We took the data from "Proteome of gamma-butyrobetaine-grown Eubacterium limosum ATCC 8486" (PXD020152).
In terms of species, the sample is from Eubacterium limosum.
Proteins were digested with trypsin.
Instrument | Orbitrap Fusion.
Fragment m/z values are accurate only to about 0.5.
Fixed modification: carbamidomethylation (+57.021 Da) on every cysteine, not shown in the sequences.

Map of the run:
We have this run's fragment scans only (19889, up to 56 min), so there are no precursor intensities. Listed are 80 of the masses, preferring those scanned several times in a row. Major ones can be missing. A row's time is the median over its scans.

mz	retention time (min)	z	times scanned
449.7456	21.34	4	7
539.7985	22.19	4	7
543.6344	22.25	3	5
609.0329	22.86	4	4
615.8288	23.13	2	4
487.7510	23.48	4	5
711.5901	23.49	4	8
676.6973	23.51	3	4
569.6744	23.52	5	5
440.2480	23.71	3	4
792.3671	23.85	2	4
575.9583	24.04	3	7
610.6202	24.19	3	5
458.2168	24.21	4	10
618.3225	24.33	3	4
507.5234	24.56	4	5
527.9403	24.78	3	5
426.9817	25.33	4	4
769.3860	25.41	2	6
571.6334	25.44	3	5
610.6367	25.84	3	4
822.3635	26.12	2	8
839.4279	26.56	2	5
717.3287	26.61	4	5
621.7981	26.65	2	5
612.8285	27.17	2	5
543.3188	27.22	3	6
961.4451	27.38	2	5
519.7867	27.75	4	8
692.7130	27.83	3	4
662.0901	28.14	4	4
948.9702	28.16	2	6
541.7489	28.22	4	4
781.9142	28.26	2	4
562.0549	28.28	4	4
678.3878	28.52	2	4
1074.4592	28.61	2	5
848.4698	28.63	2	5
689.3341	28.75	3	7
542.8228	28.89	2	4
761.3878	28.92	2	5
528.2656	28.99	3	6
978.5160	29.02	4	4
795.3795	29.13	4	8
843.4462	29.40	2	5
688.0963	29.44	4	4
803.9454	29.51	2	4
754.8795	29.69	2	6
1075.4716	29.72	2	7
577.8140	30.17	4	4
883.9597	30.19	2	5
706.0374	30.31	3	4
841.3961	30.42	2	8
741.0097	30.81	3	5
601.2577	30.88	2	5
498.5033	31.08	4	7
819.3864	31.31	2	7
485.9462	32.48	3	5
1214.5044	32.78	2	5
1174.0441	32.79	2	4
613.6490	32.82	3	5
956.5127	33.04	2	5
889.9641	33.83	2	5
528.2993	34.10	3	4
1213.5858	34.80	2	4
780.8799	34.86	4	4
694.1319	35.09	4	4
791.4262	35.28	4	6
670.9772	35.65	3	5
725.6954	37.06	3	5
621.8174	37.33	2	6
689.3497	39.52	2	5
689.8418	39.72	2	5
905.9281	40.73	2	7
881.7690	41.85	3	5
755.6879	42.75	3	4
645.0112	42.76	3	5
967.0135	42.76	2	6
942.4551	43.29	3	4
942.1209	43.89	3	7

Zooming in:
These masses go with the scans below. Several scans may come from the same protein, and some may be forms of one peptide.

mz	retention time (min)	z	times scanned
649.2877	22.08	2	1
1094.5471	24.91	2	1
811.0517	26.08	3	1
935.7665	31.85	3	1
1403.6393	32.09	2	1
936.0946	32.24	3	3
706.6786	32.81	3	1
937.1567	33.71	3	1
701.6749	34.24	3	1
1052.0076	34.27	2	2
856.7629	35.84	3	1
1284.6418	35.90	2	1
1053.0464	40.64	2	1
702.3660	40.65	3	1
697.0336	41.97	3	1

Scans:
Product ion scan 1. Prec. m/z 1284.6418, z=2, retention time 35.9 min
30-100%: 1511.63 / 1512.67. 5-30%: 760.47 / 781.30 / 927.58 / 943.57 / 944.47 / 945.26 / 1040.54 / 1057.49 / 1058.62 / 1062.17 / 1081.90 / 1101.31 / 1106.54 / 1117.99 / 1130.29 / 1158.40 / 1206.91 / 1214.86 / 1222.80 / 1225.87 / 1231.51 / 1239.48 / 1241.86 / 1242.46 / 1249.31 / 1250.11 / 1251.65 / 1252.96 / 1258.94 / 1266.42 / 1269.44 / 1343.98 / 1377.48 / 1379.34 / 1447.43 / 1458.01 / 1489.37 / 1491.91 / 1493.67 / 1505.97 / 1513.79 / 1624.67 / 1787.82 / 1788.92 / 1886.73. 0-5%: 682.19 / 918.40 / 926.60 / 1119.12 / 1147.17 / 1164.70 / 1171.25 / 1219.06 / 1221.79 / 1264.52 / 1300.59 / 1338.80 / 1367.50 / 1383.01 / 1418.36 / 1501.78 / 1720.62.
Possible sequences:
#1 ELNPEVVYIPDYYNVAGPIM(ox)QK | very likely, 90%
Ion assignments: 1511.63 -> y13+, 1512.67 -> y13+ isotope, 1057.49 -> b9+, 1787.82 -> y15+, 1058.62 -> b9+ isotope, 944.47 -> b8+, 1624.67 -> y14+, 1886.73 -> y16+, 1493.67 -> y13-H2O+, 1269.44 -> b11+, 1106.54 -> y19++, 1040.54 -> b9-NH3+, 760.47 -> y7+, 1251.65 -> b11-H2O+, 781.30 -> b7+, 1788.92 -> y15+ isotope, 682.19 -> b6+

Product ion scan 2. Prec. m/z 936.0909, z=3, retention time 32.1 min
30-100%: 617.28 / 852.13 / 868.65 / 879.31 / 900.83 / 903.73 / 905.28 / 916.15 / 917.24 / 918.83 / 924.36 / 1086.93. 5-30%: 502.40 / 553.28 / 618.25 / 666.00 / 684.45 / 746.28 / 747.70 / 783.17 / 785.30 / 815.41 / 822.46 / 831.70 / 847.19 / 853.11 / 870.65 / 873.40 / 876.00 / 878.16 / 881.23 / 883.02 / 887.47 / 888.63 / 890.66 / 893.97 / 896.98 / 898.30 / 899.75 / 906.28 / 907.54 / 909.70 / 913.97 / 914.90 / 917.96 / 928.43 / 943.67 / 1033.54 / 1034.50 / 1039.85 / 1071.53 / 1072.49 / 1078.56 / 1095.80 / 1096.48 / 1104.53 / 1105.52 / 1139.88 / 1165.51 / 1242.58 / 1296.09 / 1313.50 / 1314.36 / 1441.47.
Possible sequences:
#1 VCYLDEYQGNAGANFAVSTEN(deam)GGLGAK | very likely, 85%
Ion assignments: 852.13 -> b15++, 868.65 -> y19++, 617.28 -> y7+, 887.47 -> b16++, 1104.53 -> y12+, 746.28 -> y8+, 1033.54 -> y11+, 1313.50 -> b11+, 1071.53 -> b8+, 618.25 -> y7+ isotope, 1314.36 -> b11+ isotope, 1034.50 -> y11+ isotope, 502.40 -> y6+, 1105.52 -> y12+ isotope, 1242.58 -> b10+, 1078.56 -> y22++, 1441.47 -> b13+, 783.17 -> y17++

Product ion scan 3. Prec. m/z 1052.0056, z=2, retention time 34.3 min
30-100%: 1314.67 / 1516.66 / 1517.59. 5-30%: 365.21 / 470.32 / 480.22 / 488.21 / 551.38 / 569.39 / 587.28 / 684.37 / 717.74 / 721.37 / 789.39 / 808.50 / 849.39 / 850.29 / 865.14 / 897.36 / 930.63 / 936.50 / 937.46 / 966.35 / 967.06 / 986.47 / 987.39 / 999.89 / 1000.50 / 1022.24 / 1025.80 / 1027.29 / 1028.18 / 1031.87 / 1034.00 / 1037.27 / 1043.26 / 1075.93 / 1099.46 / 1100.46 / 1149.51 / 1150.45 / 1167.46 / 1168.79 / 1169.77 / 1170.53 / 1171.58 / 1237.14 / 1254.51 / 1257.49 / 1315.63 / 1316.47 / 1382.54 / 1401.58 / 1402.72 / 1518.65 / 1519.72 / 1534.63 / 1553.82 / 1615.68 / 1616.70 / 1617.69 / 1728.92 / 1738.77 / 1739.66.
Possible sequences:
#1 TAAMLVN(deam)SGSAYSQGLADAFK | near certain, 98%
Ion assignments: 1516.66 -> y15+, 1517.59 -> y15+ isotope, 1314.67 -> y13+, 936.50 -> y9+, 1615.68 -> y16+, 587.28 -> b6+, 1315.63 -> y13+ isotope, 569.39 -> b6-H2O+, 1099.46 -> y10+, 930.63 -> y18++, 1401.58 -> y14+, 1043.26 -> precursor-H2O++, 1100.46 -> y10+ isotope, 721.37 -> y7+, 470.32 -> b5-H2O+, 1170.53 -> y11+, 551.38 -> y5+, 1171.58 -> y11+ isotope, 1150.45 -> b12-NH3+, 865.14 -> y17++, 789.39 -> b8+, 488.21 -> b5+, 1257.49 -> y12+, 480.22 -> y4+, 1382.54 -> b14+, 1402.72 -> y14+ isotope, 1254.51 -> b13+, 808.50 -> y16++, 1738.77 -> b18+, 1739.66 -> b18+ isotope, 1728.92 -> y17+, 987.39 -> b11-NH3+, 849.39 -> y8+, 1149.51 -> b12-H2O+, 365.21 -> y3+, 684.37 -> b7-H2O+, 1167.46 -> b12+, 1534.63 -> b16-H2O+, 986.47 -> b11-H2O+

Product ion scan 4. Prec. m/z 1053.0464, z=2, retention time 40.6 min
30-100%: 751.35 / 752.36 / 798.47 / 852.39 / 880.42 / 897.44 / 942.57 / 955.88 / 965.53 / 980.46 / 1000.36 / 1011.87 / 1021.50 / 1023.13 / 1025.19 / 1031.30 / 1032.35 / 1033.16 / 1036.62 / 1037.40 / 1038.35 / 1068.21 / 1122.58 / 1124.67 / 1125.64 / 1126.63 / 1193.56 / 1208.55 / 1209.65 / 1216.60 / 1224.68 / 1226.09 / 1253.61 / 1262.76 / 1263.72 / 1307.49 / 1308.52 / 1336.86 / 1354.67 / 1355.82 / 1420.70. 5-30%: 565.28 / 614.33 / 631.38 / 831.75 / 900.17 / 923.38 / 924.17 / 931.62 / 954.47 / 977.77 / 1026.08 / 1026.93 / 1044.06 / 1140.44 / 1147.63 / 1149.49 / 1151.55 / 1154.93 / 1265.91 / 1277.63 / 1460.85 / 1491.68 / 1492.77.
Possible sequences:
#1 DQDGVVAIVGSVLTGESM(ox)AIK | near certain, 99%
Ion assignments: 751.35 -> y7+, 852.39 -> y8+, 1253.61 -> b13+, 1122.58 -> b12-H2O+, 1354.67 -> b14+, 897.44 -> b9+, 1208.55 -> y12+, 880.42 -> b9-NH3+, 1209.65 -> y12+ isotope, 1355.82 -> b14+ isotope, 965.53 -> y9+, 752.36 -> y7+ isotope, 798.47 -> b8+, 1420.70 -> y14+, 931.62 -> y19++, 954.47 -> b10+, 1151.55 -> y11+, 614.33 -> b6+, 1044.06 -> precursor-H2O++, 565.28 -> y5+, 1140.44 -> b12+, 1491.68 -> y15+

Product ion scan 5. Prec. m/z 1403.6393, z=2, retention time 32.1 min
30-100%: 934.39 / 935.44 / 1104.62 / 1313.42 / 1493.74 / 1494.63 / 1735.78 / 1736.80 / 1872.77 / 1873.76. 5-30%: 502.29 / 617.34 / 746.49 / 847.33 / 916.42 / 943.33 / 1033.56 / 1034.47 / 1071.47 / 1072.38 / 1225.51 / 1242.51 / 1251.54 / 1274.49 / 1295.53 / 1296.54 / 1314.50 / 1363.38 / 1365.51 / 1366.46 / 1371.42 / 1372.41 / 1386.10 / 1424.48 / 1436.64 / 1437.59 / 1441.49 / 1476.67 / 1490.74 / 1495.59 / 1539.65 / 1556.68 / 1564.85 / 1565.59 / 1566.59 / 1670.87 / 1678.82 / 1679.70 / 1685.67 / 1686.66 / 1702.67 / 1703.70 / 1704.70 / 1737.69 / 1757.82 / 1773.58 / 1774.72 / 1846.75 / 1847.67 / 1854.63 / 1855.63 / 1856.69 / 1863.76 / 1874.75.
The same neutral mass as scan 2, at another charge and at about the same time. Recurring here: scan 2's b10+, b11+, b13+, y6+, y7+, y8+, y11+ and y12+.
Possible sequences:
#1 VCYLDEYQGNAGANFAVSTEN(deam)GGLGAK | very likely, 95%
Ion assignments: 934.39 -> y10+, 1493.74 -> y16+, 1494.63 -> y16+ isotope, 935.44 -> y10+ isotope, 1873.76 -> b17+ isotope, 1104.62 -> y12+, 1313.42 -> b11+, 1736.80 -> y19+ isotope, 1735.78 -> y19+, 1872.77 -> b17+, 1033.56 -> y11+, 1365.51 -> y14+, 1855.63 -> b17-NH3+, 1564.85 -> y17+, 1856.69 -> b17-NH3+ isotope, 502.29 -> y6+, 1366.46 -> y14+ isotope, 617.34 -> y7+, 847.33 -> y9+, 1251.54 -> y13+, 1703.70 -> b15+ isotope, 1314.50 -> b11+ isotope, 1702.67 -> b15+, 1854.63 -> b17-H2O+, 1441.49 -> b13+, 1034.47 -> y11+ isotope, 1863.76 -> y20+, 1773.58 -> b16+, 1774.72 -> b16+ isotope, 1436.64 -> y15+, 1685.67 -> b15-NH3+, 1686.66 -> b15-NH3+ isotope, 1071.47 -> b8+, 1242.51 -> b10+, 1678.82 -> y18+, 1225.51 -> b10-NH3+, 746.49 -> y8+, 1476.67 -> y16-NH3+, 1846.75 -> y20-NH3+, 1296.54 -> b11-NH3+, 943.33 -> b7+, 1437.59 -> y15+ isotope, 916.42 -> y10-H2O+, 1295.53 -> b11-H2O+, 1424.48 -> b13-NH3+

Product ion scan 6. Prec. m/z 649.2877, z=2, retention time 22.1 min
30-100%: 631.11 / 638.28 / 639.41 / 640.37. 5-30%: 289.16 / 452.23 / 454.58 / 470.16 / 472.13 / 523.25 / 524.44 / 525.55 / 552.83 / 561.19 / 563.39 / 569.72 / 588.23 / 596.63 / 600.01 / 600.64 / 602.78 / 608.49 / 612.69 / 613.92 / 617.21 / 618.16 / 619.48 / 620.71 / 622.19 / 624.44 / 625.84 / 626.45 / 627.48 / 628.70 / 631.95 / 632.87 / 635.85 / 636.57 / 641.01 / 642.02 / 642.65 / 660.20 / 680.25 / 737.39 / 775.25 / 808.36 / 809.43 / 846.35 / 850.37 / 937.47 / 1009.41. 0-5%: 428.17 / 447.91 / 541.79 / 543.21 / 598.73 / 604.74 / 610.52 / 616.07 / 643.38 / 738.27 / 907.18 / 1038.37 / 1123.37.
Possible sequences:
#1 GDSTEAVN(deam)AYNR | near certain, 99%
Ion assignments: 638.28 -> y5+, 640.37 -> precursor-H2O++, 639.41 -> y5+ isotope, 808.36 -> y7+, 737.39 -> y6+, 563.39 -> y10++, 809.43 -> y7+ isotope, 846.35 -> b9+, 660.20 -> b7+, 561.19 -> b6+, 775.25 -> b8+, 523.25 -> y4+, 472.13 -> b5-H2O+, 937.47 -> y8+, 452.23 -> y3+, 1009.41 -> b10+, 620.71 -> y11++, 289.16 -> y2+, 738.27 -> y6+ isotope, 1123.37 -> b11+, 543.21 -> b6-H2O+

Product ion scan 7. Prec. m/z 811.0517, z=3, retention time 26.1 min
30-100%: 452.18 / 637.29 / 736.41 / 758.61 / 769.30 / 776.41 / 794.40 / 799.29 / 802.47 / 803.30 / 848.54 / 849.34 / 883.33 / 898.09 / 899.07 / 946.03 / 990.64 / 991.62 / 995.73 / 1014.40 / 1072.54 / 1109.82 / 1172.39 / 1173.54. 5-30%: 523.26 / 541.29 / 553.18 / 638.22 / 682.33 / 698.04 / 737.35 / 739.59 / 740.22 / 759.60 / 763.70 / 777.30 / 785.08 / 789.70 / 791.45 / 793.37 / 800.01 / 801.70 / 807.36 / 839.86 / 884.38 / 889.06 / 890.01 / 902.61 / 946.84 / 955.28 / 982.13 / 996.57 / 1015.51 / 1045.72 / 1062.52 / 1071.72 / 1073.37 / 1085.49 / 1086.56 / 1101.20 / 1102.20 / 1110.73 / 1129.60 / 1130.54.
Possible sequences:
#1 NVEVVSYDTKGDSTEAVNAYNR | near certain, 99%
Ion assignments: 898.09 -> b17++, 848.54 -> b16++, 637.29 -> y5+, 990.64 -> b19++, 946.03 -> y17++, 1109.82 -> y20++, 452.18 -> y3+, 995.73 -> y18++, 736.41 -> y6+, 638.22 -> y5+ isotope, 955.28 -> b18++, 889.06 -> b17-H2O++, 902.61 -> y16++, 541.29 -> b5+, 737.35 -> y6+ isotope, 763.70 -> y14++, 791.45 -> b7+, 698.04 -> b13++, 523.26 -> y4+, 807.36 -> y7+

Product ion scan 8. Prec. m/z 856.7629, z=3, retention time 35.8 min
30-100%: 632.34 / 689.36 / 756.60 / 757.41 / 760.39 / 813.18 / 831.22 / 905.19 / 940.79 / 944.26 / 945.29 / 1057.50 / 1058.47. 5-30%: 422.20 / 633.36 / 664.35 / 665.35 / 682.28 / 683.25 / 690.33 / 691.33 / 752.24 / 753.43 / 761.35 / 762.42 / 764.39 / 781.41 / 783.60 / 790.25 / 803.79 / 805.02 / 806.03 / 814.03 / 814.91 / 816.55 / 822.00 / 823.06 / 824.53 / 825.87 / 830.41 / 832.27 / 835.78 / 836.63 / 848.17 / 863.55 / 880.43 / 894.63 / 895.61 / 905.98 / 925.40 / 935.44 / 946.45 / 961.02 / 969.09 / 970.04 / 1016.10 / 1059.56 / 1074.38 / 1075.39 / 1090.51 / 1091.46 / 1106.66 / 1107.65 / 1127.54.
Same neutral mass as scan 1, in a different charge state and at about the same time. Shared peaks include that scan's b6+, b7+, b9+, y7+ and y19++.
Possible sequences:
#1 ELNPEVVYIPDYYNVAGPIM(ox)QK | very likely, 90%
Ion assignments: 756.60 -> y13++, 944.26 -> y16++, 1057.50 -> b9+, 689.36 -> y6+, 1058.47 -> b9+ isotope, 905.19 -> b15++, 760.39 -> y7+, 813.18 -> y14++, 940.79 -> b16++, 632.34 -> y5+, 894.63 -> y15++, 690.33 -> y6+ isotope, 761.35 -> y7+ isotope, 682.28 -> b6+, 1106.66 -> y19++, 422.20 -> y3+, 781.41 -> b7+, 683.25 -> b6+ isotope, 969.09 -> b17++, 633.36 -> y5+ isotope, 764.39 -> b7-NH3+, 664.35 -> b6-H2O+

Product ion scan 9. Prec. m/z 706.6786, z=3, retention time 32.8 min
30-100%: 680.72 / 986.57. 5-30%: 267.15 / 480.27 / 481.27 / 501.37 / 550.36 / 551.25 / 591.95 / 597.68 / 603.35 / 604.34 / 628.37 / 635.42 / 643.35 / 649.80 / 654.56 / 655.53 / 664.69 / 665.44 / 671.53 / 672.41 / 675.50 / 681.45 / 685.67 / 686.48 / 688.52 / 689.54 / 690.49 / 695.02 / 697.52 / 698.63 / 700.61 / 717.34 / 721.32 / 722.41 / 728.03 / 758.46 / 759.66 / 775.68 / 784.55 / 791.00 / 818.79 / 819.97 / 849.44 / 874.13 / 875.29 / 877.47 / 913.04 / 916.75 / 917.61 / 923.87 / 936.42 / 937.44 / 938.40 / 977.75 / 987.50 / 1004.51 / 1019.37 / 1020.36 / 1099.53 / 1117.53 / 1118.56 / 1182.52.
Against scan 3, this peptide measures about 15.02 Da heavier. The peaks in common include that scan's y4+, y5+, y7+, y8+, y9+ and y10+. Moved by the same mass: scan 3's b12+ to 1182.52.
Possible sequences:
#1 TAAM(ox)LVNSGSAYSQGLADAFK | near certain, 99%
Ion assignments: 986.57 -> b20++, 603.35 -> b6+, 728.03 -> b15++, 721.32 -> y7+, 819.97 -> b17++, 913.04 -> b19++, 480.27 -> y4+, 551.25 -> y5+, 936.42 -> y9+, 591.95 -> b12++, 784.55 -> b16++, 758.46 -> y15++, 877.47 -> b18++, 722.41 -> y7+ isotope, 604.34 -> b6+ isotope, 501.37 -> b11-H2O++, 1019.37 -> b11+, 690.49 -> b14-H2O++, 550.36 -> y10++, 849.44 -> y8+, 937.44 -> y9+ isotope, 635.42 -> b13++, 717.34 -> b7+, 1099.53 -> y10+, 1182.52 -> b12+, 481.27 -> y4+ isotope, 1020.36 -> b11+ isotope

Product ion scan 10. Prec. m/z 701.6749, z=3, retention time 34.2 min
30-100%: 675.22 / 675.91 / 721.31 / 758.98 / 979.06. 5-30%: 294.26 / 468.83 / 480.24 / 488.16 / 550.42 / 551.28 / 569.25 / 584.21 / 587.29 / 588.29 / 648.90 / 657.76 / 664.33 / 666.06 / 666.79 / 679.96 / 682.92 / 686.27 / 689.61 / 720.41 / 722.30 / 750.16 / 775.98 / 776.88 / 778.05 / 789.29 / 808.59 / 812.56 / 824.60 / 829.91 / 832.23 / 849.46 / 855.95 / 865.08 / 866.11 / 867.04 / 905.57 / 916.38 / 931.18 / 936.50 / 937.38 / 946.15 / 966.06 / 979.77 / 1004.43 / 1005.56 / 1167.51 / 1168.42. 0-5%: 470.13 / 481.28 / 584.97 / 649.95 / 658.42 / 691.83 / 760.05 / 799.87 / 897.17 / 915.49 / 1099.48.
Same neutral mass as scan 3, in a different charge state and at about the same time. The peaks in common include that scan's y4+, y5+, y7+, y8+, y9+, y10+, y16++ and y17++.
Possible sequences:
#1 TAAMLVN(deam)SGSAYSQGLADAFK | very likely, 95%
Ion assignments: 758.98 -> y15++, 721.31 -> y7+, 979.06 -> b20++, 587.29 -> b6+, 808.59 -> y16++, 551.28 -> y5+, 812.56 -> b17++, 480.24 -> y4+, 720.41 -> b15++, 966.06 -> y19++, 776.88 -> b16++, 488.16 -> b5+, 722.30 -> y7+ isotope, 1004.43 -> b11+, 905.57 -> b19++, 550.42 -> y10++, 584.21 -> b12++, 588.29 -> b6+ isotope, 865.08 -> y17++, 849.46 -> y8+, 936.50 -> y9+, 468.83 -> y9++, 657.76 -> y13++, 664.33 -> y6+, 1167.51 -> b12+, 789.29 -> b8+, 569.25 -> b6-H2O+, 682.92 -> b14-H2O++, 1005.56 -> b11+ isotope, 916.38 -> b10-NH3+, 691.83 -> b14++, 1099.48 -> y10+, 481.28 -> y4+ isotope, 470.13 -> b5-H2O+, 915.49 -> b10-H2O+

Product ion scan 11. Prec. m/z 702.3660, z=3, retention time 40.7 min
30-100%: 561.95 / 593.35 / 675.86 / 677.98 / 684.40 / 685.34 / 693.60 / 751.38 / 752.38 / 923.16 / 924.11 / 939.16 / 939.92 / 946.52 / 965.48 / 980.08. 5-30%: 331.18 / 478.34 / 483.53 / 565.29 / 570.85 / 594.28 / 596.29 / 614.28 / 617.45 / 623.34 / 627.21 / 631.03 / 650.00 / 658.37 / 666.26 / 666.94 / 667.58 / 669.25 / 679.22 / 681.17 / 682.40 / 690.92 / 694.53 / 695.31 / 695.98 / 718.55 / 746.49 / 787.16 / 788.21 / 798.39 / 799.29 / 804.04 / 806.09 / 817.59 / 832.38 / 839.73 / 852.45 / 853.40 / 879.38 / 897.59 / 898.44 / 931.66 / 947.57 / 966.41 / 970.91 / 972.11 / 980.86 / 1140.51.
The same neutral mass as scan 4, at another charge and at about the same time. Shared peaks include that scan's b8+, b9+, b12+, y5+, y7+, y8+, y9+ and y19++.
Possible sequences:
#1 DQDGVVAIVGSVLTGESM(ox)AIK | near certain, 99%
Ion assignments: 980.08 -> b20++, 677.98 -> b14++, 751.38 -> y7+, 561.95 -> b12-H2O++, 965.48 -> y9+, 752.38 -> y7+ isotope, 852.45 -> y8+, 931.66 -> y19++, 798.39 -> b8+, 897.59 -> b9+, 614.28 -> b6+, 565.29 -> y5+, 966.41 -> y9+ isotope, 478.34 -> y4+, 1140.51 -> b12+, 570.85 -> b12++, 898.44 -> b9+ isotope, 746.49 -> y15++, 331.18 -> y3+ or a3+, 853.40 -> y8+ isotope

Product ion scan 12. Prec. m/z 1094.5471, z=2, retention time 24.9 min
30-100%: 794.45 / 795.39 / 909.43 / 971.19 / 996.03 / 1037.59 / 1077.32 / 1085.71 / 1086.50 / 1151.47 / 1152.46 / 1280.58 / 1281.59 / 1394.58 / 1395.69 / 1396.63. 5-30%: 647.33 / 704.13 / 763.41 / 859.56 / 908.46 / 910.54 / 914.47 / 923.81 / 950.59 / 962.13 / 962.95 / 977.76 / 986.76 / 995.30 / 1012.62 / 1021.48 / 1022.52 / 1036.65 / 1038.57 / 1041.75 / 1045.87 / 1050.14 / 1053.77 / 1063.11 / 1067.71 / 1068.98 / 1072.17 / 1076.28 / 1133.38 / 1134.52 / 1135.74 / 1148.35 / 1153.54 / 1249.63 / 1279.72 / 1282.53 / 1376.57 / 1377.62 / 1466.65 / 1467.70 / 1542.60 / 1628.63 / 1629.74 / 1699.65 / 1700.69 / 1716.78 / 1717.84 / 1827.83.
Possible sequences:
#1 VVGSESYADKDKDFSAQLTK | near certain, 99%
Ion assignments: 1085.71 -> precursor-H2O++, 794.45 -> y7+, 1280.58 -> y11+, 1152.46 -> y10+, 1281.59 -> y11+ isotope, 1395.69 -> y12+, 1394.58 -> b13+, 909.43 -> y8+, 1037.59 -> y9+, 1396.63 -> y12+ isotope, 971.19 -> b18++, 795.39 -> y7+ isotope, 1151.47 -> b11+, 1466.65 -> y13+, 1467.70 -> y13+ isotope, 1021.48 -> b19++, 1038.57 -> y9+ isotope, 1376.57 -> b13-H2O+, 1153.54 -> y10+ isotope, 1629.74 -> y14+, 647.33 -> y6+, 1699.65 -> b16+, 908.46 -> b9+, 1377.62 -> b13-H2O+ isotope, 1628.63 -> b15+, 1717.84 -> y15+ isotope, 1133.38 -> b11-H2O+, 910.54 -> y8+ isotope, 914.47 -> b17++ or y16-H2O++, 1700.69 -> b16+ isotope, 1716.78 -> y15+

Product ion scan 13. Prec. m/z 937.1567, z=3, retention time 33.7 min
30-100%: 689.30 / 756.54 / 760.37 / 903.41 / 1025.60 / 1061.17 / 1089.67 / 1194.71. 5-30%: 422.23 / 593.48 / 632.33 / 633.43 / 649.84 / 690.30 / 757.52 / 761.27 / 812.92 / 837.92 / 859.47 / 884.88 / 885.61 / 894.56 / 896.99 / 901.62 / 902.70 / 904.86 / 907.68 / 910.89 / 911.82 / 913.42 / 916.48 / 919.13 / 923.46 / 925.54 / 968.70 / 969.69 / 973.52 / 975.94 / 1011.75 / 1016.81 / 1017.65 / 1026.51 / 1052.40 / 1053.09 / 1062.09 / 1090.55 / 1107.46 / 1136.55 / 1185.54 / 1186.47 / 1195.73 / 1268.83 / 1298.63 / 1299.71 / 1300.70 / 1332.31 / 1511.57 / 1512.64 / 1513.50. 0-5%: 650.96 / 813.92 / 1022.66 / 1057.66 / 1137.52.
Against scan 1, the neutral mass is about 241.18 Da heavier. The peaks in common include that scan's y7+ and y13+. Moved by the same mass: scan 1's b6+ to 923.46 (b8+ here), b7+ to 1022.66 (b9+ here), b9+ to 1298.63 (b11+ here).
Possible sequences:
#1 IKELNPEVVYIPDYYNVAGPIM(ox)QK | near certain, 99%
Ion assignments: 756.54 -> y13++, 1061.17 -> b18++, 1194.71 -> b21++, 689.30 -> y6+, 1089.67 -> b19++, 1025.60 -> b17++, 760.37 -> y7+, 1298.63 -> b11+, 632.33 -> y5+, 1511.57 -> y13+, 919.13 -> b15++, 1512.64 -> y13+ isotope, 761.27 -> y7+ isotope, 593.48 -> b10++, 885.61 -> y15-H2O++, 1185.54 -> b10+ or b21-H2O++, 690.30 -> y6+ isotope, 422.23 -> y3+, 975.94 -> b16++, 923.46 -> b8+, 812.92 -> y14++, 973.52 -> y9+, 1136.55 -> y10+, 633.43 -> y5+ isotope, 837.92 -> b14++, 1332.31 -> b23++, 859.47 -> y8+, 649.84 -> b11++, 894.56 -> y15++, 1022.66 -> b9+, 1137.52 -> y10+ isotope

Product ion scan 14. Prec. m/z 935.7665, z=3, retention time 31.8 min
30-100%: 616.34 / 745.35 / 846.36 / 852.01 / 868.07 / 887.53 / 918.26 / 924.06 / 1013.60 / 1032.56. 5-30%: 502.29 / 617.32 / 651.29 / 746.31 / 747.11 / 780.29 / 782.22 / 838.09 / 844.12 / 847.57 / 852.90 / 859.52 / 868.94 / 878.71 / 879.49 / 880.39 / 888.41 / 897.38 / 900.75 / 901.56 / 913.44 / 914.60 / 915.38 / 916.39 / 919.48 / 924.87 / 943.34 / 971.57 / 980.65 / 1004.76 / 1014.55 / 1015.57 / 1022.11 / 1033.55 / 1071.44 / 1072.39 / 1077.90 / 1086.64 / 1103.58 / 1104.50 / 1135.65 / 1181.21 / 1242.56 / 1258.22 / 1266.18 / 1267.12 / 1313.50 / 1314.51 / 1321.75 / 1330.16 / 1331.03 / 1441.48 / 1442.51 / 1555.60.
Compared with scan 2, the neutral mass is about 0.97 Da lighter. Shared peaks include scan 2's b8+, b10+, b11+, b15++, b16++ and y6+.
Possible sequences:
#1 VCYLDEYQGNAGANFAVSTENGGLGAK | near certain, 99%
Ion assignments: 852.01 -> b15++, 887.53 -> b16++, 1032.56 -> y11+, 616.34 -> y7+, 868.07 -> y19++, 745.35 -> y8+, 846.36 -> y9+, 1013.60 -> y21++, 1071.44 -> b8+, 1313.50 -> b11+, 916.39 -> y10-NH3+, 1266.18 -> b24++, 1103.58 -> y12+, 1330.16 -> b26++, 915.38 -> a7+ or y10-H2O+, 780.29 -> b6+, 1033.55 -> y11+ isotope, 747.11 -> y16++, 1135.65 -> y23++, 502.29 -> y6+, 1072.39 -> b8+ isotope, 1104.50 -> y12+ isotope, 1022.11 -> b19-H2O++, 1242.56 -> b10+, 971.57 -> b18-H2O++, 1077.90 -> y22++, 746.31 -> y8+ isotope, 1181.21 -> b22++, 1314.51 -> b11+ isotope, 651.29 -> b5+, 1555.60 -> b14+, 943.34 -> b7+, 980.65 -> b18++, 617.32 -> y7+ isotope

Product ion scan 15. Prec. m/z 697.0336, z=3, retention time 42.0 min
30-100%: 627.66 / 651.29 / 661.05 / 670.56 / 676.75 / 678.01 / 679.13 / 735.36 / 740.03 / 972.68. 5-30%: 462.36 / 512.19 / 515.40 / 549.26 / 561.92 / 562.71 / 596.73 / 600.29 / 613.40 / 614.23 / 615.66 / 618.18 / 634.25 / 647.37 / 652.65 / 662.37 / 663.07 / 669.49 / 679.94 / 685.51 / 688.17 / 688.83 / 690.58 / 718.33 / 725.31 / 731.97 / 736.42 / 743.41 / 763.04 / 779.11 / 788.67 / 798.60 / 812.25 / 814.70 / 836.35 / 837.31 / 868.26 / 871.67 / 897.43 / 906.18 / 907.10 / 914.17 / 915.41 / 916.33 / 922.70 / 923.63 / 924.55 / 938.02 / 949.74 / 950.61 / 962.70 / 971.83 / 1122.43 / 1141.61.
Against scan 11, this peptide measures about 16.00 Da lighter. The peaks in common include that scan's b9+ and b14++. Shifted by that mass, divided by the ion's charge: that scan's b20++ to 971.83, y4+ to 462.36, y5+ to 549.26, y7+ to 735.36, y8+ to 836.35.
Possible sequences:
#1 DQDGVVAIVGSVLTGESMAIK | near certain, 99%
Ion assignments: 678.01 -> b14++, 627.66 -> b13++, 735.36 -> y7+, 971.83 -> b20++, 915.41 -> b19++, 836.35 -> y8+, 736.42 -> y7+ isotope, 814.70 -> b17++, 561.92 -> b12-H2O++, 897.43 -> b9+, 462.36 -> y4+, 923.63 -> y19++, 779.11 -> y16-H2O++, 837.31 -> y8+ isotope, 549.26 -> y5+, 596.73 -> y12++, 512.19 -> b11-H2O++, 718.33 -> y7-NH3+

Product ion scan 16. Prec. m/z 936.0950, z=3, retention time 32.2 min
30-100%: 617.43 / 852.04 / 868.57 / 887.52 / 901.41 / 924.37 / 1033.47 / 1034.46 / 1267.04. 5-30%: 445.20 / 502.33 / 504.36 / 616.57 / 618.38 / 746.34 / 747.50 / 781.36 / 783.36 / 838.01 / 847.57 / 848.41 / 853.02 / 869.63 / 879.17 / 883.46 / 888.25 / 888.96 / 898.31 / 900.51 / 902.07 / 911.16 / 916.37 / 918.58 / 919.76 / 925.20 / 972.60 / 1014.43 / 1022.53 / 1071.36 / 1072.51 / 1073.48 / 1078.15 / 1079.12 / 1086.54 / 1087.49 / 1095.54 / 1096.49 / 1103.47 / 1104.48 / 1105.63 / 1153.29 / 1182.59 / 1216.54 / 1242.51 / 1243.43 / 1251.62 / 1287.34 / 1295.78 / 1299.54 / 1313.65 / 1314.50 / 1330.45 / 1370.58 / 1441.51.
The same neutral mass as scan 5, in a different charge state and at about the same time. Shared peaks include that scan's b11+, b13+, y6+, y7+, y8+, y9+, y11+ and y13+.
Possible sequences:
#1 VCYLDEYQGNAGANFAVSTEN(deam)GGLGAK | near certain, 98%
Ion assignments: 887.52 -> b16++, 852.04 -> b15++, 617.43 -> y7+, 868.57 -> y19++, 1033.47 -> y11+, 1267.04 -> b24++, 1071.36 -> b8+, 502.33 -> y6+, 1370.58 -> b12+, 746.34 -> y8+, 847.57 -> y9+, 1014.43 -> y21++, 916.37 -> y10-H2O+, 1086.54 -> y12-H2O+ or b20-H2O++, 1153.29 -> b21++, 1072.51 -> b8+ isotope, 618.38 -> y7+ isotope, 445.20 -> y5+, 783.36 -> y17++, 848.41 -> y9+ isotope, 1313.65 -> b11+, 1251.62 -> y13+, 1242.51 -> b10+, 1330.45 -> b26++, 1314.50 -> b11+ isotope, 1441.51 -> b13+, 1095.54 -> b20++, 1243.43 -> b10+ isotope

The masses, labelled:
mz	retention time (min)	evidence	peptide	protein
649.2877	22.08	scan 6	GDSTEAVN(deam)AYNR	ABC transporter substrate-binding protein (A0AAC9W369)
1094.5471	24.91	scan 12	VVGSESYADKDKDFSAQLTK	ABC transporter substrate-binding protein (A0AAC9W369)
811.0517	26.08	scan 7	NVEVVSYDTKGDSTEAVNAYNR	ABC transporter substrate-binding protein (A0AAC9W369)
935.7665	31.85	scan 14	VCYLDEYQGNAGANFAVSTENGGLGAK	ABC transporter substrate-binding protein (A0AAC9W369)
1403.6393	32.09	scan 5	VCYLDEYQGNAGANFAVSTEN(deam)GGLGAK	ABC transporter substrate-binding protein (A0AAC9W369)
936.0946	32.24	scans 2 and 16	VCYLDEYQGNAGANFAVSTEN(deam)GGLGAK	ABC transporter substrate-binding protein (A0AAC9W369)
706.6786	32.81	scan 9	TAAM(ox)LVNSGSAYSQGLADAFK	ABC transporter substrate-binding protein (A0AAC9W369)
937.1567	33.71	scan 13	IKELNPEVVYIPDYYNVAGPIM(ox)QK	ABC transporter substrate-binding protein (A0AAC9W369)
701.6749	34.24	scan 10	TAAMLVN(deam)SGSAYSQGLADAFK	ABC transporter substrate-binding protein (A0AAC9W369)
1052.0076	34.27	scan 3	TAAMLVN(deam)SGSAYSQGLADAFK	ABC transporter substrate-binding protein (A0AAC9W369)
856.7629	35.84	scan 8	ELNPEVVYIPDYYNVAGPIM(ox)QK	ABC transporter substrate-binding protein (A0AAC9W369)
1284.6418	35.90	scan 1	ELNPEVVYIPDYYNVAGPIM(ox)QK	ABC transporter substrate-binding protein (A0AAC9W369)
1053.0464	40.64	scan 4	DQDGVVAIVGSVLTGESM(ox)AIK	ABC transporter substrate-binding protein (A0AAC9W369)
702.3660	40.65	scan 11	DQDGVVAIVGSVLTGESM(ox)AIK	ABC transporter substrate-binding protein (A0AAC9W369)
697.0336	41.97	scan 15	DQDGVVAIVGSVLTGESMAIK	ABC transporter substrate-binding protein (A0AAC9W369)

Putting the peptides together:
- Scans 1, 2, 3, 4, 5, 6, 7, 8, 9, 10, 11, 12, 13, 14, 15 and 16: 8 peptides of ABC transporter substrate-binding protein (B2M23_08740, A0AAC9W369). These scans cover residues 76-97, 100-120, 150-197 and 207-250 of its 388 residues.